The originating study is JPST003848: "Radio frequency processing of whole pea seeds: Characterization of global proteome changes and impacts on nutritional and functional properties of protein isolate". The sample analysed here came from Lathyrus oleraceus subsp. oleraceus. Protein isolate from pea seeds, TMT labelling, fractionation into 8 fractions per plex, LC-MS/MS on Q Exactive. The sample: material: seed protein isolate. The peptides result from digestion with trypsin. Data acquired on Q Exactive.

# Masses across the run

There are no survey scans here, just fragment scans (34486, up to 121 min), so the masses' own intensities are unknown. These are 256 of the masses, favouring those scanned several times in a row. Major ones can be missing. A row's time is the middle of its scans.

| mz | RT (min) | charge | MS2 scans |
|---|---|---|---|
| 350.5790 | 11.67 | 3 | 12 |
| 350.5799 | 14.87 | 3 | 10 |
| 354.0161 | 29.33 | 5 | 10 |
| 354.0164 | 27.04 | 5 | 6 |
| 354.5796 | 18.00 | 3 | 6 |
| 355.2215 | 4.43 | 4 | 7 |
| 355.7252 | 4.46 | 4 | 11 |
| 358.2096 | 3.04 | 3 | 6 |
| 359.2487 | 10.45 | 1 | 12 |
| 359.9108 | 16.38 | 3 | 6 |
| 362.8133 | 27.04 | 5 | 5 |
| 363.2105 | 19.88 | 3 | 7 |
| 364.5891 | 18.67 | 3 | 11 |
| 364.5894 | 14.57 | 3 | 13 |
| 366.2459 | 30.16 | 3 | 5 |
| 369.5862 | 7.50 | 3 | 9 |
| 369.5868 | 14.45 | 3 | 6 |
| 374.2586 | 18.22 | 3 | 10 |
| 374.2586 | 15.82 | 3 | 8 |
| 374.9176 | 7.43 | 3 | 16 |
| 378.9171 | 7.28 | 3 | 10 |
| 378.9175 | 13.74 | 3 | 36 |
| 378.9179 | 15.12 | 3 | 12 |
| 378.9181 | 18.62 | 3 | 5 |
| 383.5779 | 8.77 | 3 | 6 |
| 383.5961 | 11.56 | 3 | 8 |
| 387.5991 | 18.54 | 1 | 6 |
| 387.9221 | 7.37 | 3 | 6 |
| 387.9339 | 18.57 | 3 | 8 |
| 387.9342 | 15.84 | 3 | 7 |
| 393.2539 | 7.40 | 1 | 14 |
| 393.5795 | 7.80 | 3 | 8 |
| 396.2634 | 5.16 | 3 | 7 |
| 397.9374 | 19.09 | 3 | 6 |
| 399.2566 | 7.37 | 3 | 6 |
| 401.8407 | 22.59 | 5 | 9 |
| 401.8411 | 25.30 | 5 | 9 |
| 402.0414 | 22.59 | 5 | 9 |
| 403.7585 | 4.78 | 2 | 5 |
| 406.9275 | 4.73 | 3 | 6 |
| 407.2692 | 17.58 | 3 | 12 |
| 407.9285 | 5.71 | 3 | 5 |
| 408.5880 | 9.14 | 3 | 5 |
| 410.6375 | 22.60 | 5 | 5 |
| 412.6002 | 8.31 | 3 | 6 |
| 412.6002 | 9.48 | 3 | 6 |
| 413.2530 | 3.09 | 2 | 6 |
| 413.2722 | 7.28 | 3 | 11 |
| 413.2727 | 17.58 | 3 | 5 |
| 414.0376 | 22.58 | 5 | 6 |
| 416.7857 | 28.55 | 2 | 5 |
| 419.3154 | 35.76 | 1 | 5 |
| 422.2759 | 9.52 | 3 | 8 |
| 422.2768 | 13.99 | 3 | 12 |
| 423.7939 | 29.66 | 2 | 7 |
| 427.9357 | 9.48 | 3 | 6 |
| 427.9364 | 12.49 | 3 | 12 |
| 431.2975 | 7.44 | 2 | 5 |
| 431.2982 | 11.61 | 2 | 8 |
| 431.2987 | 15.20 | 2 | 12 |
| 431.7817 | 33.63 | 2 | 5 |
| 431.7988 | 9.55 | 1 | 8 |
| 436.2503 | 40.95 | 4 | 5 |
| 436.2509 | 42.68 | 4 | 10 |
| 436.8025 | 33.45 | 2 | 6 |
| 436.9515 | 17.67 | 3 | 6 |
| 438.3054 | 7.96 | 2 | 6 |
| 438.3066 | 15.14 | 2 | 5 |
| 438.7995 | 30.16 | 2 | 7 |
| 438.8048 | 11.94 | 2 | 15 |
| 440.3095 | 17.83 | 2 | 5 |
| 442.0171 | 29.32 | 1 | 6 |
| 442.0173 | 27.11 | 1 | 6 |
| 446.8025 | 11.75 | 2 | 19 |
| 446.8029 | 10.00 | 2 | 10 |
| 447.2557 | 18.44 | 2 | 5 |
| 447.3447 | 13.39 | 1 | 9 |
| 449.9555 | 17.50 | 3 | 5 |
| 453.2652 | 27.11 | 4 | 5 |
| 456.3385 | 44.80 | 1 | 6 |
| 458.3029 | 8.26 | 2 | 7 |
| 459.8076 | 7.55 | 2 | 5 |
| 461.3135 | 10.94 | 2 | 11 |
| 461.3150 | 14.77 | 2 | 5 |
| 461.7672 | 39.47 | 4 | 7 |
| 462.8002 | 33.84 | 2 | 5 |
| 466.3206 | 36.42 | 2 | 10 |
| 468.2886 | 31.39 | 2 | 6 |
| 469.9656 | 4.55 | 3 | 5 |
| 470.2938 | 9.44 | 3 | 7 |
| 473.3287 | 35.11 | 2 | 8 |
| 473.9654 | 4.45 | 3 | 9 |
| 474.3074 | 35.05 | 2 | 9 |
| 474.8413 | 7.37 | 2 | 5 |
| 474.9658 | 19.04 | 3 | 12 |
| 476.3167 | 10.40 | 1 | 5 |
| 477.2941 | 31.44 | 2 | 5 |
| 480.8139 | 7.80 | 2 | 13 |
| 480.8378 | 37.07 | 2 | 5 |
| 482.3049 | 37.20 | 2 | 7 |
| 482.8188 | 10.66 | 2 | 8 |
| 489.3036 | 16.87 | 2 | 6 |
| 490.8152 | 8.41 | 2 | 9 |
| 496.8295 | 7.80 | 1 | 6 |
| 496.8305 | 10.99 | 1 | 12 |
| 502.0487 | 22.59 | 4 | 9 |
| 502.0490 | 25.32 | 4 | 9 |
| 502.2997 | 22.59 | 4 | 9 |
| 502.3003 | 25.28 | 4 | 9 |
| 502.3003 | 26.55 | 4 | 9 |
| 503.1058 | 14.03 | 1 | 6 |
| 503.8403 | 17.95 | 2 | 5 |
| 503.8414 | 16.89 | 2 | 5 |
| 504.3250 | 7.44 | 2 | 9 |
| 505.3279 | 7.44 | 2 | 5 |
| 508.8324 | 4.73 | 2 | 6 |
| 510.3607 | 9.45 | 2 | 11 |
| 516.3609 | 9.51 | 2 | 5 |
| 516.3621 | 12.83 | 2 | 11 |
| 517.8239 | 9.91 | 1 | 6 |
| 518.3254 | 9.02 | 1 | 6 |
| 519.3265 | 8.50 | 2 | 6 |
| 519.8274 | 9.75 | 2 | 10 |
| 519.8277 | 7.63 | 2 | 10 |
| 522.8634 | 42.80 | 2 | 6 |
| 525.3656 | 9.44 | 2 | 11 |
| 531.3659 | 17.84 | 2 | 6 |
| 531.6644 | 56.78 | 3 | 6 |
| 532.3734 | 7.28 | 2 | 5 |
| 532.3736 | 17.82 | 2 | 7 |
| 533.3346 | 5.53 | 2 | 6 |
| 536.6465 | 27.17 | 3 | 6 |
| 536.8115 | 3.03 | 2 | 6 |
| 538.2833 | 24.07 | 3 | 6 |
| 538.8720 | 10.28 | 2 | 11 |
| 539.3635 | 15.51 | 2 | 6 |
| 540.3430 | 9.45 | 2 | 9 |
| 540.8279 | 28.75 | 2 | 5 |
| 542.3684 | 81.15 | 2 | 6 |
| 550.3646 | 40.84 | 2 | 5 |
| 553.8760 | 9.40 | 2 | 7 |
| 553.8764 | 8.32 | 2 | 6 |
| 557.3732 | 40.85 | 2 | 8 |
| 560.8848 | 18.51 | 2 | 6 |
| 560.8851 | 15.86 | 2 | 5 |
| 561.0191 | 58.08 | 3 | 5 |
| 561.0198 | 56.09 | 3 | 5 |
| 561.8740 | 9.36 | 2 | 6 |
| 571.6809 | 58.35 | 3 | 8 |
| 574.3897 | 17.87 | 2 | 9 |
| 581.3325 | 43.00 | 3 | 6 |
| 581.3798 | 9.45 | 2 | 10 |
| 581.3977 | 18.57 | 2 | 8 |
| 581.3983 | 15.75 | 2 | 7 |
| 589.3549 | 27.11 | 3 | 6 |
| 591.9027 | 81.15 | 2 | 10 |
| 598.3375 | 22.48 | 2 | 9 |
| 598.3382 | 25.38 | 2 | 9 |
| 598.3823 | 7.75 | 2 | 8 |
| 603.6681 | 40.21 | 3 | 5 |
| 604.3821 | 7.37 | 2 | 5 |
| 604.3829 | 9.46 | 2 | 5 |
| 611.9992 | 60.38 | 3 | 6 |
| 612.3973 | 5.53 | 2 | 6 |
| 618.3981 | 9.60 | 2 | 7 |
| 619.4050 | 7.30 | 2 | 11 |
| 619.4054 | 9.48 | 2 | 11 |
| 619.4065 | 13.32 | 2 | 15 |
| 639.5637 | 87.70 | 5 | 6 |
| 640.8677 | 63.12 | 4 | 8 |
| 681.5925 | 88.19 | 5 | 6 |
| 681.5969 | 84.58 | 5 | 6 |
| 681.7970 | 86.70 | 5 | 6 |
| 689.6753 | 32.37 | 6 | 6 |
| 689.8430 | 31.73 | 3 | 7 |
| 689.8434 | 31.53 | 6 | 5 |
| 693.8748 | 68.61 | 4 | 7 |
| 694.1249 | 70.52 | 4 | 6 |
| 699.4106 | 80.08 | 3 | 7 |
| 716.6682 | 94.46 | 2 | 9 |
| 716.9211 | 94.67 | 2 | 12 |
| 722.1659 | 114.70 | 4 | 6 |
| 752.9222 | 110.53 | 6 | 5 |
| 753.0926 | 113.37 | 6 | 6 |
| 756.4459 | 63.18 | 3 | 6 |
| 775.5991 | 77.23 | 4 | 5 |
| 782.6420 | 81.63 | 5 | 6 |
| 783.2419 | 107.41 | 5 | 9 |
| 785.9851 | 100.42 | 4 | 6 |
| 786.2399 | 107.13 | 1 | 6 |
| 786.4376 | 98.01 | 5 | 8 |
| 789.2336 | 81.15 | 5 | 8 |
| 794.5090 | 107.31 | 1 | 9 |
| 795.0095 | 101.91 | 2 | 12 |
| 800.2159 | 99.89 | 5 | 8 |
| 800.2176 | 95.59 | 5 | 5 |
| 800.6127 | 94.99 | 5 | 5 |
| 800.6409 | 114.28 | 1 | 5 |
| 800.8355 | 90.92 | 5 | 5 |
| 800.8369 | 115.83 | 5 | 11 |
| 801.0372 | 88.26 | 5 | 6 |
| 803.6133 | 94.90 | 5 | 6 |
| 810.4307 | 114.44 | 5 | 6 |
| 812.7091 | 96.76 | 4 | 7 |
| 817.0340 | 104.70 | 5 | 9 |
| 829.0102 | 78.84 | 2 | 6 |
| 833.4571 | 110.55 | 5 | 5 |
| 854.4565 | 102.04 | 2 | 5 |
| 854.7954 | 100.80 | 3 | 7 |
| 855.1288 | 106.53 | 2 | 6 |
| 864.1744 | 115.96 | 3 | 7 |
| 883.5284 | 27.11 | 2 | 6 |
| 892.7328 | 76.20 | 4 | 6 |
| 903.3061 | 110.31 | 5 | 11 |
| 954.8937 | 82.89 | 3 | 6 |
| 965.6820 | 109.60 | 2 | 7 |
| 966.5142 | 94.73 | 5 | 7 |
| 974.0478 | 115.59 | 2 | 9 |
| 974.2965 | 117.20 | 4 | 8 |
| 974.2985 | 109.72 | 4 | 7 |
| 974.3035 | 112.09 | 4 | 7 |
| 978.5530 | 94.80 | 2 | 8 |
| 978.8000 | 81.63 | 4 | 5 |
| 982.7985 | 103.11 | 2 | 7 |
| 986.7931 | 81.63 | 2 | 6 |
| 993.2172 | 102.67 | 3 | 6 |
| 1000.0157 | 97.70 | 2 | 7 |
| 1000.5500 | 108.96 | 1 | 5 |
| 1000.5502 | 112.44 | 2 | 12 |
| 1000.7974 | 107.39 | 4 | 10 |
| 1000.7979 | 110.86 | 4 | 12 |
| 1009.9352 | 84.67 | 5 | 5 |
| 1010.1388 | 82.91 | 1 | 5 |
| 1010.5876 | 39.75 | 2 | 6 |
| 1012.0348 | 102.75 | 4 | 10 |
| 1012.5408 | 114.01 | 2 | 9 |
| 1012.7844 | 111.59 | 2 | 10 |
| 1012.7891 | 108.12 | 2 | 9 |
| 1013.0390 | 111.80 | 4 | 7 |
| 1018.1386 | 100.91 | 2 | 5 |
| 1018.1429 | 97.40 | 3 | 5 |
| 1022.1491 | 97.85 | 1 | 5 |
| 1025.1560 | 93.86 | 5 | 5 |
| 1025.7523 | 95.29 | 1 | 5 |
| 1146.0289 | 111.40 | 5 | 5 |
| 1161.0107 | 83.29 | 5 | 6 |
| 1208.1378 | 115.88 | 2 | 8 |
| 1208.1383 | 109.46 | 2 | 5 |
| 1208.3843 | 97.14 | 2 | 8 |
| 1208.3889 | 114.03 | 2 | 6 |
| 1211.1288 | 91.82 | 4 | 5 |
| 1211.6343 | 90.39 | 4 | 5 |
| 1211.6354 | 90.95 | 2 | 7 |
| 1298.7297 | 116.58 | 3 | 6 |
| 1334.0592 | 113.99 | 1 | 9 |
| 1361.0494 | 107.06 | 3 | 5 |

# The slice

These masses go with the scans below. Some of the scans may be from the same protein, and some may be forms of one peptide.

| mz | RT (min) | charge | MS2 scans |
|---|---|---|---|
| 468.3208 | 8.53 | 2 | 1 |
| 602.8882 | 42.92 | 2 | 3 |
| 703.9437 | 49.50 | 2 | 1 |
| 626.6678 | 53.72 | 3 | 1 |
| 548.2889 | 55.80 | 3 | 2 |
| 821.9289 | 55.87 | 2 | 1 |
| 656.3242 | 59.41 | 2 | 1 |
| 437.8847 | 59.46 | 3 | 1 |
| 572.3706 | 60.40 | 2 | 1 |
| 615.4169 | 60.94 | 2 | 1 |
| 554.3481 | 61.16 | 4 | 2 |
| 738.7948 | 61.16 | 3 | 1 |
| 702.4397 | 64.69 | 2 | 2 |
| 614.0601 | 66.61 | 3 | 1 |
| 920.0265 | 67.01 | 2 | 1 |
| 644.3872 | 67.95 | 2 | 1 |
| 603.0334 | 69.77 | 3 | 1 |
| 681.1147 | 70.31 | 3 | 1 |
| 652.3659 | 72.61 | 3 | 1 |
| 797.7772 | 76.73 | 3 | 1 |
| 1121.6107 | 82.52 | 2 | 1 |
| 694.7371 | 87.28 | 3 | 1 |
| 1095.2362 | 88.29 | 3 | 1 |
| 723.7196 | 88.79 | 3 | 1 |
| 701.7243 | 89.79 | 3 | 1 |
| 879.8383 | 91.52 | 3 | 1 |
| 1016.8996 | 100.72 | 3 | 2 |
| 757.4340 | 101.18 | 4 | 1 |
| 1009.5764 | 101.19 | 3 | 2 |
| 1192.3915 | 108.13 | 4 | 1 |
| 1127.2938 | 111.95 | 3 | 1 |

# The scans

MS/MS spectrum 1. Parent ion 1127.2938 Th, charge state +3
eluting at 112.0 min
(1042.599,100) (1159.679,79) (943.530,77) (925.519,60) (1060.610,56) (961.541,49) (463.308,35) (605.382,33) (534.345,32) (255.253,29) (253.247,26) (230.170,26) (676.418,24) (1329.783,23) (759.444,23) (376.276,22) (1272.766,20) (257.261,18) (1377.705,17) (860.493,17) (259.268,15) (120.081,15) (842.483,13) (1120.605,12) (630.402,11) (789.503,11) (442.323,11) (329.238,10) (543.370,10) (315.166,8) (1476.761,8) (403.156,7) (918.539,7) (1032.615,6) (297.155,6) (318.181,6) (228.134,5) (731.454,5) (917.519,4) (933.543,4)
Annotated peaks:
376.276  y1 +K(tmt)
463.308  y2 +S
534.345  y3 +A
605.382  y4 +A
676.418  y5 +A
789.503  y6 +L
918.539  y7 +E
1120.605  y9 +SD
1377.705  y12 +GAE
329.238  b1 +(tmt)-V
442.323  b2 +L
543.370  b3 +T
630.402  b4 +S
759.444  b5 +E
860.493  b6 +T
961.541  b7 +T
1060.610  b8 +V
1159.679  b9 +V
1272.766  b10 +L
1329.783  b11 +G
842.483  b6-H2O
943.530  b7-H2O
1042.599  b8-H2O
731.454  a5
933.543  a7
1032.615  a8
228.134  int. LN
297.155  int. LNS-H2O
315.166  int. LNS
318.181  int. LGF
120.081  imm(F)
230.170  cleaved tag
Possible identities:
  (tmt)-VLTSETTVVLGFLNSLVGAESDELAAASK(tmt) (0.99)
Source protein: Protein disulfide-isomerase (KIW84_076133, A0A9D4VVN5)

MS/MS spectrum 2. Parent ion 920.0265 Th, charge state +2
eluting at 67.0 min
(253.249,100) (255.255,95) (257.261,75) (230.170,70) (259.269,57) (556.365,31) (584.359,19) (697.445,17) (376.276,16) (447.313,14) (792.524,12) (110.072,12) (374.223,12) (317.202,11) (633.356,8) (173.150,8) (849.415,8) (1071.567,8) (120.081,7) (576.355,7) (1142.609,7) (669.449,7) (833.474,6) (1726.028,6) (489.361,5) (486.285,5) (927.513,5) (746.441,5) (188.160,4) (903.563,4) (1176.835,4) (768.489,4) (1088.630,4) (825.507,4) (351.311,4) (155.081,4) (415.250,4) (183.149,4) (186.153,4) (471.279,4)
Annotated peaks:
376.276  y1 +K(tmt)
447.313  y2 +A
576.355  y3 +E
927.513  y6 +GFF
1071.567  y8 +GS
1142.609  y9 +A
317.202  b1 +(tmt)-S
374.223  b2 +G
471.279  b3 +P
584.359  b4 +I
697.445  b5 +L
768.489  b6 +A
825.507  b7 +G
556.365  a4
669.449  a5
120.081  imm(F)
230.170  cleaved tag
Possible identities:
  (tmt)-SGPILAGSGFFEAK(tmt) (0.99)
Source protein: IAA-amino acid hydrolase ILR1-like 1 (KIW84_045959, A0A9D5ASI2)

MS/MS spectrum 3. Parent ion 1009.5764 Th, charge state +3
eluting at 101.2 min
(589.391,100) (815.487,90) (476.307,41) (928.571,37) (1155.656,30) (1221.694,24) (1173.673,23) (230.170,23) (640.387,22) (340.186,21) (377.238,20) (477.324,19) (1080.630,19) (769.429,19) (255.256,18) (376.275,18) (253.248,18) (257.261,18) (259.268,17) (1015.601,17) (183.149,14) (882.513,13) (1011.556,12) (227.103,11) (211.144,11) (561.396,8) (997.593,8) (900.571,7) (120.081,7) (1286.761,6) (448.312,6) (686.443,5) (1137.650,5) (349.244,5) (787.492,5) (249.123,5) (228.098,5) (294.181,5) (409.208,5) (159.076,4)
Annotated peaks:
376.275  y1 +K(tmt)
477.324  y2 +T
640.387  y3 +Y
769.429  y4 +E
882.513  y5 +I
1011.556  y6 +E
1221.694  y8 +PI
377.238  b1 +(tmt)-F
476.307  b2 +V
589.391  b3 +I
686.443  b4 +P
815.487  b5 +E
928.571  b6 +I
1015.601  b7 +S
1173.673  b9 +TG
1286.761  b10 +I
997.593  b7-H2O
1155.656  b9-H2O
349.244  a1
448.312  a2
561.396  a3
787.492  a5
900.571  a6
159.076  int. TG
183.149  int. IP-CO
211.144  int. IP
227.103  int. PE
249.123  int. FT
340.186  int. IPE
120.081  imm(F)
230.170  cleaved tag
Possible identities:
  (tmt)-FVIPEISTGIIFTGTPIEIEYTK(tmt) (0.99)
Source protein: a variant or close relative of Kunitz-type trypsin inhibitor-like 2 protein (PIP20-2, O82711)

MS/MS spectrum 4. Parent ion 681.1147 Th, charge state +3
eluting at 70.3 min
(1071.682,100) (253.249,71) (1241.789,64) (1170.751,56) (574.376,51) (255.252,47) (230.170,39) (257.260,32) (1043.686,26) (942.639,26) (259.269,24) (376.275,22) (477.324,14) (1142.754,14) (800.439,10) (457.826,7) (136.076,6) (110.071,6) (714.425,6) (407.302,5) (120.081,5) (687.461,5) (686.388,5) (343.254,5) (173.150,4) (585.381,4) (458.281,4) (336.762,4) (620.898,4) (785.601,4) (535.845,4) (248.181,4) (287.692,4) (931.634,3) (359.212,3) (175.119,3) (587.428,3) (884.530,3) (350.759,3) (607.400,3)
Annotated peaks:
376.275  y1 +K(tmt)
477.324  y2 +T
574.376  y3 +P
287.692  y3^2+
687.461  y4 +I
587.428  b1 +(tmt)-K(tmt)
350.759  b2^2+ +I
407.302  b3^2+ +L
942.639  b4 +E
1071.682  b5 +E
1170.751  b6 +V
1241.789  b7 +A
785.601  a3
1043.686  a5
1142.754  a6
230.170  cleaved tag
Possible identities:
  (tmt)-K(tmt)ILEEVALIPTK(tmt) (0.99)
Source protein: 40S ribosomal protein S17 (KIW84_010967, A0A9D4YMK1)

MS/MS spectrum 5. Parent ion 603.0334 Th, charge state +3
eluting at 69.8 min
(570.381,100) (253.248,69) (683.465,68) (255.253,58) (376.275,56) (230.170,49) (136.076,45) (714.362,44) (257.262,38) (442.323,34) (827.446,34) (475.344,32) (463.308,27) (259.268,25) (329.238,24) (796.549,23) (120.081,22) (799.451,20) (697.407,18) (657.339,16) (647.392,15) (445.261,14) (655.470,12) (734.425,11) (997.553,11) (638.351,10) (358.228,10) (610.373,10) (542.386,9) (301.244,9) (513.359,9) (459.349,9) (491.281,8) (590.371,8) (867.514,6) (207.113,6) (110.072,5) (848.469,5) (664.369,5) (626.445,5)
Annotated peaks:
376.275  y1 +K(tmt)
475.344  y2 +V
590.371  y3 +D
647.392  y4 +G
734.425  y5 +S
848.469  y6 +N
329.238  b1 +(tmt)-V
442.323  b2 +I
570.381  b3 +Q
683.465  b4 +L
796.549  b5 +L
301.244  a1
542.386  a3
655.470  a4
136.076  imm(Y)
230.170  cleaved tag
Possible identities:
  (tmt)-VIQLLYNSGDVK(tmt) (0.99)
Source protein: Nudix hydrolase 3 (KIW84_040839, A0A9D4X8K8)

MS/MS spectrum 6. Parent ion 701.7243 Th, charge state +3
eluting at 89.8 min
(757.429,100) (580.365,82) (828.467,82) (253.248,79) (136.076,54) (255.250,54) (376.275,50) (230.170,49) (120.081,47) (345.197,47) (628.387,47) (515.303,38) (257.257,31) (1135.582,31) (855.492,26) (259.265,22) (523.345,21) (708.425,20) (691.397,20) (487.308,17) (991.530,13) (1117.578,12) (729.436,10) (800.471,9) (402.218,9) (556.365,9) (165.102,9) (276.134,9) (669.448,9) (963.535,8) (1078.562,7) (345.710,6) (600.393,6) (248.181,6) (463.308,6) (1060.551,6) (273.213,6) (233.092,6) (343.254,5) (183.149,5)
Annotated peaks:
376.275  y1 +K(tmt)
523.345  y2 +F
580.365  y3 +G
708.425  y4 +Q
855.492  y5 +F
345.197  b1 +(tmt)-N(deam)
402.218  b2 +G
515.303  b3 +I
628.387  b4 +L
757.429  b5 +E
828.467  b6 +A
991.530  b7 +Y
1078.562  b8 +S
1135.582  b9 +G
691.397  y4-NH3
1060.551  b8-H2O
1117.578  b9-H2O
487.308  a3
600.393  a4
729.436  a5
800.471  a6
963.535  a7
276.134  int. FQ
120.081  imm(F)
136.076  imm(Y)
230.170  cleaved tag
Possible identities:
  (tmt)-N(deam)GILEAYSGIFQGFK(tmt) (0.99)
Source protein: Importin subunit beta-1 (KIW84_070679, A0A9D4ZUS0)

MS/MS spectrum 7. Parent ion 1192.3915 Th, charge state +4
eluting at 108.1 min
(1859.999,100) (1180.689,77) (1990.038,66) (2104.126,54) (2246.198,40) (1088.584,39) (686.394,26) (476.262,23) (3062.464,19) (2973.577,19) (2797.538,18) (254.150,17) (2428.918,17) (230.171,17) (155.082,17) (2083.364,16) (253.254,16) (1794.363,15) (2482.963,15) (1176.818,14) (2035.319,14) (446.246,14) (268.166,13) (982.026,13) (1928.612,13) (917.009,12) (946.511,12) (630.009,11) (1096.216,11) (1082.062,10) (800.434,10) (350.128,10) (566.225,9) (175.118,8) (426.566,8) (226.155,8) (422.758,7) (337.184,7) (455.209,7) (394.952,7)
Annotated peaks:
175.118  y1 +R
476.262  y4 +PFG
686.394  y6 +PI
1180.689  y11
446.246  b2 +(tmt)-TD
1859.999  b12
2104.126  b14 +ML
2246.198  b16 +AA
800.434  b10-H2O^2+
155.082  int. PG
254.150  int. PGV
268.166  int. IPG
230.171  cleaved tag
Possible identities:
  (tmt)-TDQIEVDK(tmt)ETLEMLAALGM(ox)SEIPGVVQVDPVAVQPIPFGR (0.50)
  (tmt)-TDQIEVDK(tmt)ETLEM(ox)LAALGMSEIPGVVQVDPVAVQPIPFGR (0.10)
  another sequence or form (0.40)
The site of the modification is ambiguous.
Source protein: 40S ribosomal protein S17 (KIW84_010967, A0A9D4YMK1), if the peptide is right

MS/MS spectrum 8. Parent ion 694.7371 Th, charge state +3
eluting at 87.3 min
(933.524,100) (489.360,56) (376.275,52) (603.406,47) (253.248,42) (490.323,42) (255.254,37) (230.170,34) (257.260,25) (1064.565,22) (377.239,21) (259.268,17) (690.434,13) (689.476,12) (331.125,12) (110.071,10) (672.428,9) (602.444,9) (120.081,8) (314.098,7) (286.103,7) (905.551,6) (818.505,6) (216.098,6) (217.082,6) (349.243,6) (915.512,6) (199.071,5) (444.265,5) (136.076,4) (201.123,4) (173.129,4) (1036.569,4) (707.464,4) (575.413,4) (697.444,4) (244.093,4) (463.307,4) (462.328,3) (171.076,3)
Annotated peaks:
376.275  y1 +K(tmt)
489.360  y2 +L
602.444  y3 +L
689.476  y4 +S
905.551  y6 +SE
377.239  b1 +(tmt)-F
490.323  b2 +L
603.406  b3 +I
690.434  b4 +S
818.505  b5 +Q
933.524  b6 +D
1064.565  b7 +M
672.428  b4-H2O
915.512  b6-H2O
349.243  a1
462.328  a2
575.413  a3
1036.569  a7
173.129  int. IS-CO
199.071  int. SE-H2O
201.123  int. IS
216.098  int. SQ
217.082  int. SE
244.093  int. QD
331.125  int. SQD
120.081  imm(F)
230.170  cleaved tag
Possible identities:
  (tmt)-FLISQDMLSESLLK(tmt) (0.99)
Source protein: Nudix hydrolase 3 (KIW84_040839, A0A9D4X8K8)

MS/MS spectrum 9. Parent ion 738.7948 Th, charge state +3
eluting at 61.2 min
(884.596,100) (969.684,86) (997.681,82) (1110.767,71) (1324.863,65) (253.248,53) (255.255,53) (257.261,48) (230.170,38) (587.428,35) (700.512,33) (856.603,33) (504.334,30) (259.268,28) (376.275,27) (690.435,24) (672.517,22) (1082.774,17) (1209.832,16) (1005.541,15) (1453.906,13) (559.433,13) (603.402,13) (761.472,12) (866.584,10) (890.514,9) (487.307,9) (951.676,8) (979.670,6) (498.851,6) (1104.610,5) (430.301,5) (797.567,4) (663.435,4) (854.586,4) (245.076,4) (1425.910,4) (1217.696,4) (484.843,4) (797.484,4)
Annotated peaks:
376.275  y1 +K(tmt)
504.334  y2 +Q
603.402  y3 +V
690.435  y4 +S
761.472  y5 +A
890.514  y6 +E
1005.541  y7 +D
1104.610  y8 +V
1217.696  y9 +L
587.428  b1 +(tmt)-K(tmt)
700.512  b2 +L
797.567  b3 +P
884.596  b4 +S
997.681  b5 +I
1110.767  b6 +L
1209.832  b7 +V
1324.863  b8 +D
1453.906  b9 +E
487.307  y2-NH3
866.584  b4-H2O
979.670  b5-H2O
797.484  b11-H2O^2+
559.433  a1
672.517  a2
856.603  a4
969.684  a5
1082.774  a6
1425.910  a9
245.076  int. DE
230.170  cleaved tag
Possible identities:
  (tmt)-K(tmt)LPSILVDEASVQK(tmt) (0.99)
Source protein: Proteasome subunit alpha type (KIW84_010262, A0A9D4YJD4)

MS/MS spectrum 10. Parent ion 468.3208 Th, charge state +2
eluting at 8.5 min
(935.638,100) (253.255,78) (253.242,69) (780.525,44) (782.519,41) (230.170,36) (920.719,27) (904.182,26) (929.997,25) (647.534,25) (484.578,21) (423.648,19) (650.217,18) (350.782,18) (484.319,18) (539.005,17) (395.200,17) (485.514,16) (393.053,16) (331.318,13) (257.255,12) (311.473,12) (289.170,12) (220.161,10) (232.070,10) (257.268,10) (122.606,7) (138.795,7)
Annotated peaks: -
Possible identities: unidentified

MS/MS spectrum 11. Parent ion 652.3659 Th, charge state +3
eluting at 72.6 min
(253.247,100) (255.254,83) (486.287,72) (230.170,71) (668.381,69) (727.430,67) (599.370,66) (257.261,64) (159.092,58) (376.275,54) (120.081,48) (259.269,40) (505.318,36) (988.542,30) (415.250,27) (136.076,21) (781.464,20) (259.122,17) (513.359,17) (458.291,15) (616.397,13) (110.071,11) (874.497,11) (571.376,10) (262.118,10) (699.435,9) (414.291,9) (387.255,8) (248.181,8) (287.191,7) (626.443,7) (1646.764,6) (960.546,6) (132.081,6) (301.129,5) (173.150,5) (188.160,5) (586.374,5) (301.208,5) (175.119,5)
Annotated peaks:
376.275  y1 +K(tmt)
505.318  y2 +E
668.381  y3 +Y
781.464  y4 +L
287.191  b1 +(tmt)-G
415.250  b2 +Q
486.287  b3 +A
599.370  b4 +L
727.430  b5 +Q
874.497  b6 +F
988.542  b7 +N
387.255  a2
458.291  a3
571.376  a4
699.435  a5
960.546  a7
262.118  int. FN
301.129  int. NW
120.081  imm(F)
136.076  imm(Y)
159.092  imm(W)
230.170  cleaved tag
Possible identities:
  (tmt)-GQALQFNWLYEK(tmt) (0.99)
Source protein: Nudix hydrolase 3 (KIW84_040839, A0A9D4X8K8)

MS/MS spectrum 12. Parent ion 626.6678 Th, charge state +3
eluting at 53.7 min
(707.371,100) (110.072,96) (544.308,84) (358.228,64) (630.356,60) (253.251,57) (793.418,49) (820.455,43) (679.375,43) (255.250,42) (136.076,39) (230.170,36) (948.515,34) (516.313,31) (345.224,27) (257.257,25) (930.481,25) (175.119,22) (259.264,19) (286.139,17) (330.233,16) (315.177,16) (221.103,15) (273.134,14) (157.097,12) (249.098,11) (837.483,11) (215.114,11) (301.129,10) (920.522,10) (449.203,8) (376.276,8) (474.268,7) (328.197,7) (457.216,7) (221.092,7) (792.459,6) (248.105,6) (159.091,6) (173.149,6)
Annotated peaks:
175.119  y1 +R
345.224  y3 +IG
474.268  y4 +E
630.356  y6 +GV
793.418  y7 +Y
930.481  y8 +H
358.228  b1 +(tmt)-Q
544.308  b2 +W
707.371  b3 +Y
820.455  b4 +L
948.515  b5 +Q
215.114  y2-NH3
328.197  y3-NH3
330.233  a1
516.313  a2
679.375  a3
792.459  a4
920.522  a5
157.097  int. GV
221.092  int. YG
273.134  int. HY-CO
286.139  int. GVE
301.129  int. HY
449.203  int. YGVE
457.216  int. HYGV
110.072  imm(H)
136.076  imm(Y)
159.091  imm(W)
230.170  cleaved tag
Possible identities:
  (tmt)-QWYLQHYGVEIGR (0.99)
Source protein: 40S ribosomal protein S8 (KIW84_046117, A0A9D4XLY2)

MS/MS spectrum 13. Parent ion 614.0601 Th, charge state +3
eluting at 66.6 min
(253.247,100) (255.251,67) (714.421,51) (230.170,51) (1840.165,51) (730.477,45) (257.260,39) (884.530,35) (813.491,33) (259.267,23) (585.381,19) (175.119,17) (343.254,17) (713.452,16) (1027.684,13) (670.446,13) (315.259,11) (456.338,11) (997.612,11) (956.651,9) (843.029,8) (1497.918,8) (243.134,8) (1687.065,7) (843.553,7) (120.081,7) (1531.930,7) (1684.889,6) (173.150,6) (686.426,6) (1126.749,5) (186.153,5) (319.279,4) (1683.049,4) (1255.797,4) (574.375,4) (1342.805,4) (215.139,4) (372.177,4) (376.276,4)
Annotated peaks:
175.119  y1 +R
730.477  y4 +PTK(tmt)
843.553  y5 +I
956.651  y6 +L
1027.684  y7 +A
1126.749  y8 +V
1255.797  y9 +E
1497.918  y11 +LE
343.254  b1 +(tmt)-I
456.338  b2 +L
585.381  b3 +E
714.421  b4 +E
813.491  b5 +V
884.530  b6 +A
997.612  b7 +L
713.452  y4-NH3
315.259  a1
686.426  a4
1840.165  precursor
215.139  int. LE-CO
243.134  int. LE
372.177  int. LEE
230.170  cleaved tag
Possible identities:
  (tmt)-ILEEVALIPTK(tmt)R (0.99)
Source protein: 40S ribosomal protein S17 (KIW84_010967, A0A9D4YMK1)

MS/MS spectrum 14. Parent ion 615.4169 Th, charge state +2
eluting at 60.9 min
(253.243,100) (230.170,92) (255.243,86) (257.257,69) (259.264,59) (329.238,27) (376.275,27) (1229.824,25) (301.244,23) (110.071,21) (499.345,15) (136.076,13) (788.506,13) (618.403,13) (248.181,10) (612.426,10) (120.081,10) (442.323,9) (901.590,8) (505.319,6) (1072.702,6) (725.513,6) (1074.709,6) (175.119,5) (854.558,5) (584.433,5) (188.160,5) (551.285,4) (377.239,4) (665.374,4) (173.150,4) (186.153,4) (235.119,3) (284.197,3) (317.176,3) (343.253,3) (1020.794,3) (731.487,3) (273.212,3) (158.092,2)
Annotated peaks:
376.275  y1 +K(tmt)
505.319  y2 +E
618.403  y3 +L
731.487  y4 +I
788.506  y5 +G
901.590  y6 +I
329.238  b1 +(tmt)-V
442.323  b2 +I
499.345  b3 +G
612.426  b4 +I
725.513  b5 +L
854.558  b6 +E
301.244  a1
584.433  a4
1229.824  precursor
284.197  int. IGI
230.170  cleaved tag
Possible identities:
  (tmt)-VIGILEK(tmt) (0.25)
  (tmt)-VLGLLEK(tmt) (0.25)
  (tmt)-VLGLIEK(tmt) (0.25)
  (tmt)-VLGILEK(tmt) (0.25)
These differ only by I and L, which have the same mass.
Source protein: Uncharacterized protein (KIW84_063267, A0A9D5A9E9)

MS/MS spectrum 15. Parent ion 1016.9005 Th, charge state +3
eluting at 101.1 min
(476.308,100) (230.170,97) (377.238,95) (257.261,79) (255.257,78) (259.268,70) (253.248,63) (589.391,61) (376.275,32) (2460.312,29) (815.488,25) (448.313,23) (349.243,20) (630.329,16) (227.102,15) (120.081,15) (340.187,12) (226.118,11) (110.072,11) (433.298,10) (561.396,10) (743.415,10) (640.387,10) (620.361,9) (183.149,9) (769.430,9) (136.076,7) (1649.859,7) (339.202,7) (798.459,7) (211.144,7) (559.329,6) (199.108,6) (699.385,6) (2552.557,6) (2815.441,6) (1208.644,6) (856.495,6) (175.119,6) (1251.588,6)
Annotated peaks:
376.275  y1 +K(tmt)
640.387  y3 +YT
769.430  y4 +E
1649.859  y12
2460.312  y20
377.238  b1 +(tmt)-F
476.308  b2 +V
589.391  b3 +I
815.488  b5 +PE
349.243  a1
448.313  a2
561.396  a3
183.149  int. IP-CO
199.108  int. TP
211.144  int. IP
227.102  int. PE
340.187  int. IPE
120.081  imm(F)
136.076  imm(Y)
230.170  cleaved tag
Possible identities:
  (tmt)-FVIPEISTGIIFTGTPIEIEYTK(tmt) with a sodium ion in place of a proton (+21.982 Da); the site is not settled (0.40)
  another sequence or form (0.60)
Source protein: a variant or close relative of Kunitz-type trypsin inhibitor-like 2 protein (PIP20-2, O82711), if the peptide is right

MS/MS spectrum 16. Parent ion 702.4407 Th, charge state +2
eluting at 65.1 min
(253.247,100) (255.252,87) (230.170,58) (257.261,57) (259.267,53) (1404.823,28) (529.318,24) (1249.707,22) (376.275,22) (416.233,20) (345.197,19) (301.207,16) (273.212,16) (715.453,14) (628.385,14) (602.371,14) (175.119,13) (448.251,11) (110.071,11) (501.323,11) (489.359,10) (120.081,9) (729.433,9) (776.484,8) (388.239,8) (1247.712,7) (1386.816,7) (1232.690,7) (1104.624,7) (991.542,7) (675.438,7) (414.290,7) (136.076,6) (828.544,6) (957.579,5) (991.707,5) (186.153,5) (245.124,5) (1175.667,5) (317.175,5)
Annotated peaks:
376.275  y1 +K(tmt)
489.359  y2 +I
675.438  y3 +W
776.484  y4 +T
345.197  b1 +(tmt)-D
416.233  b2 +A
529.318  b3 +I
628.385  b4 +V
729.433  b5 +T
388.239  a2
501.323  a3
230.170  cleaved tag
Possible identities:
  (tmt)-DAIVTWIK(tmt) (0.99)
Source protein: Protein disulfide-isomerase (KIW84_076133, A0A9D4VVN5)
Likely co-fragmented peptide: (tmt)-AISTILESVSR (2+), giving y1 175.119, b2 414.290, y4 448.251, b4 602.371, b5 715.453, b7 957.579, y9 991.542, y10 1104.624

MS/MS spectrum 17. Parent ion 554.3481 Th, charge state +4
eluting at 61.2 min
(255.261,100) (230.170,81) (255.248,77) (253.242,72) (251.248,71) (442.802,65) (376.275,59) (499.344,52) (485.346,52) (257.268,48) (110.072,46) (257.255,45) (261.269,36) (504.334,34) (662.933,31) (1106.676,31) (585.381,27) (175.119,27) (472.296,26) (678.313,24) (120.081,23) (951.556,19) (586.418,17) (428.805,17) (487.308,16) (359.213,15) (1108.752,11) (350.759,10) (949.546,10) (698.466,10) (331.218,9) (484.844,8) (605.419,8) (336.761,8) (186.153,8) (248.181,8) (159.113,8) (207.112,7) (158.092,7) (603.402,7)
Same neutral mass as scan 9, in a different charge state and at about the same time. Shared peaks include that scan's y1, y2 and y3.
Annotated peaks:
376.275  y1 +K(tmt)
504.334  y2 +Q
603.402  y3 +V
350.759  b2^2+ +(tmt)-K(tmt)L
442.802  b4^2+ +PS
499.344  b5^2+ +I
605.419  b7^2+ +LV
662.933  b8^2+ +D
487.308  y2-NH3
230.170  cleaved tag
Possible identities:
  (tmt)-K(tmt)LPSILVDEASVQK(tmt) (0.99)
Source protein: Proteasome subunit alpha type (KIW84_010262, A0A9D4YJD4)

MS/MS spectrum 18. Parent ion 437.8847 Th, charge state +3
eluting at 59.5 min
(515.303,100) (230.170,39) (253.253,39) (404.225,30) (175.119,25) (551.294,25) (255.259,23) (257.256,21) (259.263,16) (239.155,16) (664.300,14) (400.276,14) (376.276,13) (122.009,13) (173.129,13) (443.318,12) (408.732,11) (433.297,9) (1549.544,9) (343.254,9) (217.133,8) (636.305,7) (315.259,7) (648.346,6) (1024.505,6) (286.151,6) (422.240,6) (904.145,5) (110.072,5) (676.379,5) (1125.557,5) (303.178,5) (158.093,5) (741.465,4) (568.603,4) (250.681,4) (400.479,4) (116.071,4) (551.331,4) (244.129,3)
Annotated peaks:
175.119  y1 +R
303.178  y2 +Q
404.225  y3 +T
551.294  y4 +F
648.346  y5 +P
343.254  b1 +[+229.1629]-L
400.276  b2 +G
515.303  b3 +D
664.300  b4 +C[+45.9877]
158.093  y1-NH3
286.151  y2-NH3
315.259  a1
636.305  a4
230.170  cleaved tag
Possible identities:
  [+229.1629]-LGDC[+45.9877]PFTQR (0.90)
Source protein: Glutathione S-transferase dhar3 (KIW84_053562, A0A9D4WTA4)

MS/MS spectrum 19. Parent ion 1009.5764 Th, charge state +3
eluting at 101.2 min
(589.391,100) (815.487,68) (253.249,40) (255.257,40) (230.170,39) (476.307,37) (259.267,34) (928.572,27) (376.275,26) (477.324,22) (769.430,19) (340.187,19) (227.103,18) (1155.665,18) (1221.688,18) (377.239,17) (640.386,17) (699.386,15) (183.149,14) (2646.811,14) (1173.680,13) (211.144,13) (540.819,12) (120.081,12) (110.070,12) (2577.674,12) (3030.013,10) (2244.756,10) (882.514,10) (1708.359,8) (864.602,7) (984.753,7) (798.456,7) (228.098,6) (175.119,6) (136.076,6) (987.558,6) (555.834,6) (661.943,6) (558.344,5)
Same precursor as scan 3 and at about the same time. Recurring here: scan 3's b6, b9, y1, y2, y3, y4, y5 and y8.
Annotated peaks:
376.275  y1 +K(tmt)
477.324  y2 +T
640.386  y3 +Y
769.430  y4 +E
882.514  y5 +I
1221.688  y8 +PIE
377.239  b1 +(tmt)-F
476.307  b2 +V
589.391  b3 +I
815.487  b5 +PE
928.572  b6 +I
1173.680  b9 +STG
1155.665  b9-H2O
183.149  int. IP-CO
211.144  int. IP
227.103  int. PE
340.187  int. IPE
120.081  imm(F)
136.076  imm(Y)
230.170  cleaved tag
Possible identities:
  (tmt)-FVIPEISTGIIFTGTPIEIEYTK(tmt) (0.99)
Source protein: a variant or close relative of Kunitz-type trypsin inhibitor-like 2 protein (PIP20-2, O82711)

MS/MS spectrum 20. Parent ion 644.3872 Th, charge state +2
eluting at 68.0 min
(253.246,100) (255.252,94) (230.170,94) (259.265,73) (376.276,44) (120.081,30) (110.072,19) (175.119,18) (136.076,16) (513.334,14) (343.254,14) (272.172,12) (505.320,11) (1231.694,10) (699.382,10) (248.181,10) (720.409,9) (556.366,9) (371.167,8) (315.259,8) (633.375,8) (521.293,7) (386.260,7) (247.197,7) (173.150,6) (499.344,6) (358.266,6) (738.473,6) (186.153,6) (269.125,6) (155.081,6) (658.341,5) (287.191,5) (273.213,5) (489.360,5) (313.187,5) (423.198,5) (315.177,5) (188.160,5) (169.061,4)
Annotated peaks: -
Possible identities: unknown

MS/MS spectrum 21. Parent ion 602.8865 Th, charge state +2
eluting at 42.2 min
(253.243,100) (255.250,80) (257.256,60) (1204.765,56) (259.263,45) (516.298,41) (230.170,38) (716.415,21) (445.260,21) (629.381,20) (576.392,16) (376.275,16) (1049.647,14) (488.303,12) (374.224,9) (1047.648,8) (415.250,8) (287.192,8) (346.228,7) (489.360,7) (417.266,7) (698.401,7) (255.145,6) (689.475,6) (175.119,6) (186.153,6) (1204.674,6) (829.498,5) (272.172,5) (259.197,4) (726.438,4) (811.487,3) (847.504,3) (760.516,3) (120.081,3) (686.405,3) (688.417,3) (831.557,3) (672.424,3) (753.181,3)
Annotated peaks:
376.275  y1 +K(tmt)
489.360  y2 +I
576.392  y3 +S
689.475  y4 +L
760.516  y5 +A
831.557  y6 +A
287.192  b1 +(tmt)-G
374.224  b2 +S
445.260  b3 +A
516.298  b4 +A
629.381  b5 +L
716.415  b6 +S
829.498  b7 +I
698.401  b6-H2O
811.487  b7-H2O
259.197  a1
346.228  a2
417.266  a3
488.303  a4
688.417  a6
1204.765  precursor
230.170  cleaved tag
Possible identities:
  (tmt)-GSAALSIK(tmt) (0.99)
Source protein: CAF17 C-terminal domain-containing protein (KIW84_012080, A0A9D5GW63)

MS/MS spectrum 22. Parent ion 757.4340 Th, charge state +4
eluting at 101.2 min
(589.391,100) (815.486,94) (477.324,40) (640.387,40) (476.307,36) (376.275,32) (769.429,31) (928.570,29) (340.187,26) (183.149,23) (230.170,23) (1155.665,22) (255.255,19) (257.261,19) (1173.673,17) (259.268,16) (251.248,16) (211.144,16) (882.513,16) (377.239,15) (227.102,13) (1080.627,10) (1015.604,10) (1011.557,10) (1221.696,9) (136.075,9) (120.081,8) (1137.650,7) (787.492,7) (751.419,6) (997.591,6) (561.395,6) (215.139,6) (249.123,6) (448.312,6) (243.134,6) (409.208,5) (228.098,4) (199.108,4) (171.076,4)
Same neutral mass as scan 3, in a different charge state and at about the same time. Shared peaks include scan 3's b9, y1, y2, y3, y4, y5, y6 and y8.
Annotated peaks:
376.275  y1 +K(tmt)
477.324  y2 +T
640.387  y3 +Y
769.429  y4 +E
882.513  y5 +I
1011.557  y6 +E
1221.696  y8 +PI
377.239  b1 +(tmt)-F
476.307  b2 +V
589.391  b3 +I
815.486  b5 +PE
928.570  b6 +I
1015.604  b7 +S
1173.673  b9 +TG
751.419  y4-H2O
997.591  b7-H2O
1155.665  b9-H2O
448.312  a2
561.395  a3
787.492  a5
183.149  int. IP-CO
199.108  int. TP
211.144  int. IP
215.139  int. EI-CO
227.102  int. PE
243.134  int. EI
249.123  int. FT
340.187  int. IPE
120.081  imm(F)
136.075  imm(Y)
230.170  cleaved tag
Possible identities:
  (tmt)-FVIPEISTGIIFTGTPIEIEYTK(tmt) (0.99)
Source protein: a variant or close relative of Kunitz-type trypsin inhibitor-like 2 protein (PIP20-2, O82711)

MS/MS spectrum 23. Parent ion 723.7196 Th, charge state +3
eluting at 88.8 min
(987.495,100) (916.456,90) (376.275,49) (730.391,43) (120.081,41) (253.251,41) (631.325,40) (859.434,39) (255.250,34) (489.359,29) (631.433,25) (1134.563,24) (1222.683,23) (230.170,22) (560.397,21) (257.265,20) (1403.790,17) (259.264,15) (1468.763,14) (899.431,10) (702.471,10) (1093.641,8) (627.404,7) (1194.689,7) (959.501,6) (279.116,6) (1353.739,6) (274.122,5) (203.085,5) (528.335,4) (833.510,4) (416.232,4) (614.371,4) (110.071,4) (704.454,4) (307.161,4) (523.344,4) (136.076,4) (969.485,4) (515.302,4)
Annotated peaks:
376.275  y1 +K(tmt)
489.359  y2 +I
560.397  y3 +A
631.433  y4 +A
702.471  y5 +A
833.510  y6 +M
416.232  b2 +(tmt)-DA
631.325  b4 +TN
730.391  b5 +V
859.434  b6 +E
916.456  b7 +G
987.495  b8 +A
1134.563  b9 +F
899.431  b7-NH3
969.485  b8-H2O
959.501  a8
203.085  int. MA
274.122  int. AMA
279.116  int. FM
120.081  imm(F)
230.170  cleaved tag
Possible identities:
  (tmt)-DATNVEGAFMAMAAAIK(tmt) (0.99)
Source protein: Ras- protein RABD2a (KIW84_046334, A0A9D5AYG3)

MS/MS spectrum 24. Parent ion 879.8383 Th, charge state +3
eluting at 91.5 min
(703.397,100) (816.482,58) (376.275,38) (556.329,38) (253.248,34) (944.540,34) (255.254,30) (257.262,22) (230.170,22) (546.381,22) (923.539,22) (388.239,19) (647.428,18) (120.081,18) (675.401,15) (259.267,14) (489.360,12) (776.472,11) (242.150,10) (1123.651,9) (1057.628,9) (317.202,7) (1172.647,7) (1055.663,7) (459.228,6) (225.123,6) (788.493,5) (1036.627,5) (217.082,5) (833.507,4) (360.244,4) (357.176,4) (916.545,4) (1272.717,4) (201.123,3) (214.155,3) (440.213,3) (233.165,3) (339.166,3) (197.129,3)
Annotated peaks:
376.275  y1 +K(tmt)
489.360  y2 +I
546.381  y3 +G
647.428  y4 +T
776.472  y5 +E
923.539  y6 +F
1036.627  y7 +I
1123.651  y8 +S
317.202  b1 +(tmt)-S
388.239  b2 +A
556.329  b4 +PA
703.397  b5 +F
816.482  b6 +I
944.540  b7 +Q
1057.628  b8 +L
1172.647  b9 +D
360.244  a2
675.401  a5
916.545  a7
201.123  int. LS
214.155  int. IQ-CO
217.082  int. DT
242.150  int. IQ
357.176  int. QLD
120.081  imm(F)
230.170  cleaved tag
Possible identities:
  (tmt)-SAPAFIQLDTQLSIFETGIK(tmt) (0.99)
Source protein: ATP synthase subunit beta, chloroplastic (atpB, P05037)

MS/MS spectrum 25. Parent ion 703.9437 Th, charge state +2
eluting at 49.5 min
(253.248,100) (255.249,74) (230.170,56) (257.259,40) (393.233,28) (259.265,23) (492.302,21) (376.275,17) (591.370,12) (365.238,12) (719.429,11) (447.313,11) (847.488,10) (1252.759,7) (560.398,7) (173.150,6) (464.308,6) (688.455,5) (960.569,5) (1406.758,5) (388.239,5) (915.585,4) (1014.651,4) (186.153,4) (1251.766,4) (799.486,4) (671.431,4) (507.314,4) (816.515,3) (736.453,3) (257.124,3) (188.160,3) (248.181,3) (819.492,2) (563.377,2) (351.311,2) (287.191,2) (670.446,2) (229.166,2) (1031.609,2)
Annotated peaks:
376.275  y1 +K(tmt)
447.313  y2 +A
560.398  y3 +L
688.455  y4 +Q
816.515  y5 +Q
915.585  y6 +V
1014.651  y7 +V
393.233  b1 +(tmt)-Y
492.302  b2 +V
591.370  b3 +V
719.429  b4 +Q
847.488  b5 +Q
960.569  b6 +L
1031.609  b7 +A
670.446  y4-H2O
671.431  y4-NH3
799.486  y5-NH3
365.238  a1
464.308  a2
563.377  a3
819.492  a5
230.170  cleaved tag
Possible identities:
  (tmt)-YVVQQLAK(tmt) (0.99)
Source protein: NAD-dependent epimerase/dehydratase domain-containing protein (KIW84_061756, A0A9D4W523)

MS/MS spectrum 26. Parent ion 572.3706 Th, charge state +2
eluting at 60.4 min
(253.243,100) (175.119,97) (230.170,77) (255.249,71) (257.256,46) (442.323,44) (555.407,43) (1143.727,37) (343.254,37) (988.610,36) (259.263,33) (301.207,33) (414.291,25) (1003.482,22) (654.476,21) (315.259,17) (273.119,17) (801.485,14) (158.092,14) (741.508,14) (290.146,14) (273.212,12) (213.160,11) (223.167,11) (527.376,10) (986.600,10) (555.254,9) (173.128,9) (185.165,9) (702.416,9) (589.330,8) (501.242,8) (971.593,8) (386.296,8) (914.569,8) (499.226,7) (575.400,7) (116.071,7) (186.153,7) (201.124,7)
Annotated peaks:
175.119  y1 +R
290.146  y2 +D
589.330  y5 +VSL
702.416  y6 +I
801.485  y7 +V
343.254  b1 +(tmt)-L
442.323  b2 +V
555.407  b3 +I
654.476  b4 +V
741.508  b5 +S
158.092  y1-NH3
273.119  y2-NH3
315.259  a1
1143.727  precursor
230.170  cleaved tag
Possible identities:
  (tmt)-LVIVSLDR (0.99)
Source protein: Endoplasmic reticulum transmembrane protein (KIW84_075447, A0A9D4VVB5)

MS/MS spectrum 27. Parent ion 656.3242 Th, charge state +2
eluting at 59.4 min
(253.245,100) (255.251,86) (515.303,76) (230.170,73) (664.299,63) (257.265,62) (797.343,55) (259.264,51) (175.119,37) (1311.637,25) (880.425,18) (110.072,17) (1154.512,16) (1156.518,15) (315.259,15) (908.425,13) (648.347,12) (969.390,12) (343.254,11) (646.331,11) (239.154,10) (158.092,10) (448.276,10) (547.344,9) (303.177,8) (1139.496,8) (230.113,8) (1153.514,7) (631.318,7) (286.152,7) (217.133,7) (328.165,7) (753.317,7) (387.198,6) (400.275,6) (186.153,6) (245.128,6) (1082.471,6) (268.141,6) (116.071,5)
Same neutral mass as scan 18, in a different charge state and at about the same time. Recurring here: scan 18's b1, b2, b3, b4, y1, y2 and y5.
Annotated peaks:
175.119  y1 +R
303.177  y2 +Q
648.347  y5 +PFT
797.343  y6 +C[+45.9877]
969.390  y8 +GD
343.254  b1 +[+229.1629]-L
400.275  b2 +G
515.303  b3 +D
664.299  b4 +C[+45.9877]
908.425  b6 +PF
158.092  y1-NH3
286.152  y2-NH3
387.198  y3-NH3
631.318  y5-NH3
315.259  a1
880.425  a6
1311.637  precursor
230.170  cleaved tag
Possible identities:
  [+229.1629]-LGDC[+45.9877]PFTQR (0.90)
Source protein: Glutathione S-transferase dhar3 (KIW84_053562, A0A9D4WTA4)

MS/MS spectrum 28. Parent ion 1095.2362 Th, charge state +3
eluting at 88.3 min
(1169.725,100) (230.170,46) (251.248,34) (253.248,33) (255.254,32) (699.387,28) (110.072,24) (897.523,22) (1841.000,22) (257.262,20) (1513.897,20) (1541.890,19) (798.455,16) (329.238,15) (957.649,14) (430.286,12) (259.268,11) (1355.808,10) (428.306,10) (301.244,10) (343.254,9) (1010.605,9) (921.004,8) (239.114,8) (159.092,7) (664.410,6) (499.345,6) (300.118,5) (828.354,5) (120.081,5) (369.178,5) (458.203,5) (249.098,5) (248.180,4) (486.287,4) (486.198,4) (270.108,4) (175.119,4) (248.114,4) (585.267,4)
Annotated peaks:
329.238  b1 +(tmt)-V
428.306  b2 +V
499.345  b3 +A
957.649  b5 +TK(tmt)
1169.725  b7 +PD
1355.808  b8 +W
1541.890  b9 +W
1841.000  b12 +PSD
921.004  b12^2+
301.244  a1
1513.897  a9
239.114  int. HT
300.118  int. PSD
486.198  int. WPSD
585.267  int. PSDWV
110.072  imm(H)
120.081  imm(F)
159.092  imm(W)
230.170  cleaved tag
Possible identities:
  (tmt)-VVATK(tmt)PDWWPSDWVQDLQQHTAFA (0.90)
Source protein: CAF17 C-terminal domain-containing protein (KIW84_012080, A0A9D5GW63)

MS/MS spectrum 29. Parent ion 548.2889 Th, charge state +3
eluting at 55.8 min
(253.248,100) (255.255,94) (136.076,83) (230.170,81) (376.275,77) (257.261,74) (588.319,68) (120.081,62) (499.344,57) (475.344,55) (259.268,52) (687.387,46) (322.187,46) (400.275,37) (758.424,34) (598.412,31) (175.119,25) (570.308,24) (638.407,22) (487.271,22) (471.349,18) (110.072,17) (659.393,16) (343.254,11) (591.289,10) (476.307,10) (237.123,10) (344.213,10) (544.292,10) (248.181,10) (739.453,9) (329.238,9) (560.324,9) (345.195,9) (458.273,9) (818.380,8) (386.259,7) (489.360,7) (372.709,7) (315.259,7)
Annotated peaks:
175.119  y1 +R
322.187  y2 +F
591.289  y5 +GPD
343.254  b1 +(tmt)-I
400.275  b2 +G
499.344  b3 +V
598.412  b4 +V
818.380  y8-CH4SO
315.259  a1
471.349  a3
120.081  imm(F)
136.076  imm(Y)
230.170  cleaved tag
Possible identities:
  (tmt)-IGVVYSGM(ox)GPDFR (0.98)
Source protein: Proteasome subunit alpha type (KIW84_010262, A0A9D4YJD4)

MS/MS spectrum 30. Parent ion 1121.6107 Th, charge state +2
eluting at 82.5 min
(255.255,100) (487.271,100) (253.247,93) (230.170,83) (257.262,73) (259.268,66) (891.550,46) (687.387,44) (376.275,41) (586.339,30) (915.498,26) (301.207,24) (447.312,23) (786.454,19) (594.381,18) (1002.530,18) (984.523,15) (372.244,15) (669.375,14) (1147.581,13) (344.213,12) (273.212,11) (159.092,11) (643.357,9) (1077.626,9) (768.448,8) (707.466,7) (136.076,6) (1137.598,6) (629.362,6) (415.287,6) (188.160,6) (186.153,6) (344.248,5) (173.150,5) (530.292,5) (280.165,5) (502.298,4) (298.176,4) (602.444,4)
Annotated peaks:
376.275  y1 +K(tmt)
447.312  y2 +A
594.381  y3 +F
707.466  y4 +L
891.550  y6 +PS
1077.626  y7 +W
301.207  b1 +(tmt)-A
372.244  b2 +A
487.271  b3 +D
586.339  b4 +V
687.387  b5 +T
786.454  b6 +V
915.498  b7 +E
1002.530  b8 +S
669.375  b5-H2O
768.448  b6-H2O
984.523  b8-H2O
1147.581  b9-H2O
273.212  a1
344.248  a2
280.165  int. PSL-H2O
298.176  int. PSL
136.076  imm(Y)
159.092  imm(W)
230.170  cleaved tag
Possible identities:
  (tmt)-AADVTVESYWPSLFAK(tmt) (0.99)
Source protein: 60S acidic ribosomal protein P1 (KIW84_052253, A0A9D5AEN7)

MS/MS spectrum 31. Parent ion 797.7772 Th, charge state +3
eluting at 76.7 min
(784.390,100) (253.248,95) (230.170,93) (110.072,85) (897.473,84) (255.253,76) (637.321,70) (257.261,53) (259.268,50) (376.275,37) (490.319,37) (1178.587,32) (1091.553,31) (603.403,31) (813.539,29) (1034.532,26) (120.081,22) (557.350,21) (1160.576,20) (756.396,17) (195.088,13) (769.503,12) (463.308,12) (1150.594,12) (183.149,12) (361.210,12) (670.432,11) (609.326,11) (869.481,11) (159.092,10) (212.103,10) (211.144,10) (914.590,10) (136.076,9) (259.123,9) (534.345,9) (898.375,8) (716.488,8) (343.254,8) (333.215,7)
Annotated peaks:
376.275  y1 +K(tmt)
490.319  y2 +N
603.403  y3 +I
716.488  y4 +I
813.539  y5 +P
914.590  y6 +T
361.210  b1 +(tmt)-M
637.321  b3 +FE
784.390  b4 +F
897.473  b5 +L
1034.532  b6 +H
1091.553  b7 +G
1178.587  b8 +S
869.481  y14-NH3^2+
1160.576  b8-H2O
333.215  a1
609.326  a3
756.396  a4
1150.594  a8
183.149  int. PI-CO
195.088  int. HG
211.144  int. PI
110.072  imm(H)
120.081  imm(F)
230.170  cleaved tag
Possible identities:
  (tmt)-MFEFLHGSALDTPIINK(tmt) (0.99)
Source protein: Importin subunit beta-1 (KIW84_070679, A0A9D4ZUS0)

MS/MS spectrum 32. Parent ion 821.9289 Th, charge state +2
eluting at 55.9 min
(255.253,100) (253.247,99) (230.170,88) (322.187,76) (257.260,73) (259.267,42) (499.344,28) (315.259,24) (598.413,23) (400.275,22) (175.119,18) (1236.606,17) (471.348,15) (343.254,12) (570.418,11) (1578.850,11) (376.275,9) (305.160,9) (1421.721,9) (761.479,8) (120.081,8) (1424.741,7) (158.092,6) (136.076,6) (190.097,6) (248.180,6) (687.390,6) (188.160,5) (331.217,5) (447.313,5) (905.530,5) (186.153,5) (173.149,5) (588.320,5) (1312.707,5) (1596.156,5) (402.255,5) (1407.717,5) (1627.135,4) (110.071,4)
Same neutral mass as scan 29, in a different charge state and at about the same time. Shared peaks include scan 29's b1, b2, b3, b4, y1 and y2.
Annotated peaks:
175.119  y1 +R
322.187  y2 +F
343.254  b1 +(tmt)-I
400.275  b2 +G
499.344  b3 +V
598.413  b4 +V
761.479  b5 +Y
905.530  b7 +SG
158.092  y1-NH3
305.160  y2-NH3
1236.606  y12-CH4SO
315.259  a1
471.348  a3
570.418  a4
120.081  imm(F)
136.076  imm(Y)
230.170  cleaved tag
Possible identities:
  (tmt)-IGVVYSGM(ox)GPDFR (0.85)
  (tmt)-IGVVYSGMGP(ox)DFR (0.10)
The site of the modification is ambiguous.
Source protein: Proteasome subunit alpha type (KIW84_010262, A0A9D4YJD4)

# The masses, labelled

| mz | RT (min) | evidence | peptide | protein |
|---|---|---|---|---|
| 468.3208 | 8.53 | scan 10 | unknown | - |
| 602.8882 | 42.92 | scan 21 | (tmt)-GSAALSIK(tmt) | CAF17 C-terminal domain-containing protein (A0A9D5GW63) |
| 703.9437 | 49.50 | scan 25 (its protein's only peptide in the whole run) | (tmt)-YVVQQLAK(tmt) | NAD-dependent epimerase/dehydratase domain-containing protein (A0A9D4W523) (rests on one peptide) |
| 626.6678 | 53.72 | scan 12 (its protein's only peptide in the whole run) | (tmt)-QWYLQHYGVEIGR | 40S ribosomal protein S8 (A0A9D4XLY2) (rests on one peptide) |
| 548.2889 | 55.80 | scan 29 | (tmt)-IGVVYSGM(ox)GPDFR | Proteasome subunit alpha type (A0A9D4YJD4) |
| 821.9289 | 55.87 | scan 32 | (tmt)-IGVVYSGM(ox)GPDFR (site uncertain) | Proteasome subunit alpha type (A0A9D4YJD4) |
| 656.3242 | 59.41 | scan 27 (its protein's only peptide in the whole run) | [+229.1629]-LGDC[+45.9877]PFTQR | Glutathione S-transferase dhar3 (A0A9D4WTA4) (rests on one peptide) |
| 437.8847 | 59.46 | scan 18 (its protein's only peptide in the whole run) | [+229.1629]-LGDC[+45.9877]PFTQR | Glutathione S-transferase dhar3 (A0A9D4WTA4) (rests on one peptide) |
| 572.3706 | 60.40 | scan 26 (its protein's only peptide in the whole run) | (tmt)-LVIVSLDR | Endoplasmic reticulum transmembrane protein (A0A9D4VVB5) (rests on one peptide) |
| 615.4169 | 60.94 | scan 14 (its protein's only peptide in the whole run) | (tmt)-VIGILEK(tmt) (I or L uncertain) | Uncharacterized protein (A0A9D5A9E9) (rests on one peptide) |
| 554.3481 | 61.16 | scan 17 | (tmt)-K(tmt)LPSILVDEASVQK(tmt) | Proteasome subunit alpha type (A0A9D4YJD4) |
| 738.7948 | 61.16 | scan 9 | (tmt)-K(tmt)LPSILVDEASVQK(tmt) | Proteasome subunit alpha type (A0A9D4YJD4) |
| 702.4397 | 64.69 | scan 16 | (tmt)-DAIVTWIK(tmt) | Protein disulfide-isomerase (A0A9D4VVN5) |
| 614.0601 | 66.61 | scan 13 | (tmt)-ILEEVALIPTK(tmt)R | 40S ribosomal protein S17 (A0A9D4YMK1) |
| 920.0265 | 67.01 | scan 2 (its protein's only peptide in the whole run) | (tmt)-SGPILAGSGFFEAK(tmt) | IAA-amino acid hydrolase ILR1-like 1 (A0A9D5ASI2) (rests on one peptide) |
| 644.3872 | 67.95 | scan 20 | unknown | - |
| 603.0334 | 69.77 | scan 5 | (tmt)-VIQLLYNSGDVK(tmt) | Nudix hydrolase 3 (A0A9D4X8K8) |
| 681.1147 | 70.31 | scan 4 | (tmt)-K(tmt)ILEEVALIPTK(tmt) | 40S ribosomal protein S17 (A0A9D4YMK1) |
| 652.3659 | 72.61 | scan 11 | (tmt)-GQALQFNWLYEK(tmt) | Nudix hydrolase 3 (A0A9D4X8K8) |
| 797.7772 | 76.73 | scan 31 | (tmt)-MFEFLHGSALDTPIINK(tmt) | Importin subunit beta-1 (A0A9D4ZUS0) |
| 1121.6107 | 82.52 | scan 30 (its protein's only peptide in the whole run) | (tmt)-AADVTVESYWPSLFAK(tmt) | 60S acidic ribosomal protein P1 (A0A9D5AEN7) (rests on one peptide) |
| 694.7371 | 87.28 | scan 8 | (tmt)-FLISQDMLSESLLK(tmt) | Nudix hydrolase 3 (A0A9D4X8K8) |
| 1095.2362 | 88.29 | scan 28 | (tmt)-VVATK(tmt)PDWWPSDWVQDLQQHTAFA | CAF17 C-terminal domain-containing protein (A0A9D5GW63) |
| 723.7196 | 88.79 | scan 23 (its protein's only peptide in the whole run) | (tmt)-DATNVEGAFMAMAAAIK(tmt) | Ras- protein RABD2a (A0A9D5AYG3) (rests on one peptide) |
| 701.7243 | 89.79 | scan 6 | (tmt)-N(deam)GILEAYSGIFQGFK(tmt) | Importin subunit beta-1 (A0A9D4ZUS0) |
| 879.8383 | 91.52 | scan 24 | (tmt)-SAPAFIQLDTQLSIFETGIK(tmt) | atpB |
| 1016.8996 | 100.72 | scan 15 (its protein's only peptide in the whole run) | (tmt)-FVIPEISTGIIFTGTPIEIEYTK(tmt) and a sodium ion in place of a proton (+21.982 Da), position not fixed by the fragments (only a guess) | a variant or close relative of PIP20-2, if the peptide is right (rests on one peptide) |
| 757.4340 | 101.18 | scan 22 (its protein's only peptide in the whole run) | (tmt)-FVIPEISTGIIFTGTPIEIEYTK(tmt) | a variant or close relative of PIP20-2 (rests on one peptide) |
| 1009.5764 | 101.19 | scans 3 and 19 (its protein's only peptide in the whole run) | (tmt)-FVIPEISTGIIFTGTPIEIEYTK(tmt) | a variant or close relative of PIP20-2 (rests on one peptide) |
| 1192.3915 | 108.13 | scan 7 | (tmt)-TDQIEVDK(tmt)ETLEMLAALGM(ox)SEIPGVVQVDPVAVQPIPFGR (only a guess) | 40S ribosomal protein S17 (A0A9D4YMK1), if the peptide is right |
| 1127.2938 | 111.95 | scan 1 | (tmt)-VLTSETTVVLGFLNSLVGAESDELAAASK(tmt) | Protein disulfide-isomerase (A0A9D4VVN5) |

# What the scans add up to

- Scans 1 and 16: 2 peptides of Protein disulfide-isomerase (KIW84_076133, A0A9D4VVN5). These scans cover residues 194-201 and 220-248 of its 583 residues.
- Scans 4 and 13: 2 peptides of 40S ribosomal protein S17 (KIW84_010967, A0A9D4YMK1). These scans cover residues 33-45 of its 314 residues. Scan 7 may belong here too.
- Scans 5, 8 and 11: 3 peptides of Nudix hydrolase 3 (KIW84_040839, A0A9D4X8K8). These scans cover residues 532-543, 656-669 and 694-705 of its 788 residues.
- Scans 6 and 31: 2 peptides of Importin subunit beta-1 (KIW84_070679, A0A9D4ZUS0). These scans cover residues 437-453 and 763-777 of its 873 residues.
- Scans 9, 17, 29 and 32: 2 peptides of Proteasome subunit alpha type (KIW84_010262, A0A9D4YJD4). These scans cover residues 51-64 and 72-84 of its 235 residues.
- Scans 21 and 28: 2 peptides of CAF17 C-terminal domain-containing protein (KIW84_012080, A0A9D5GW63). These scans cover residues 361-368 and 375-398 of its 398 residues.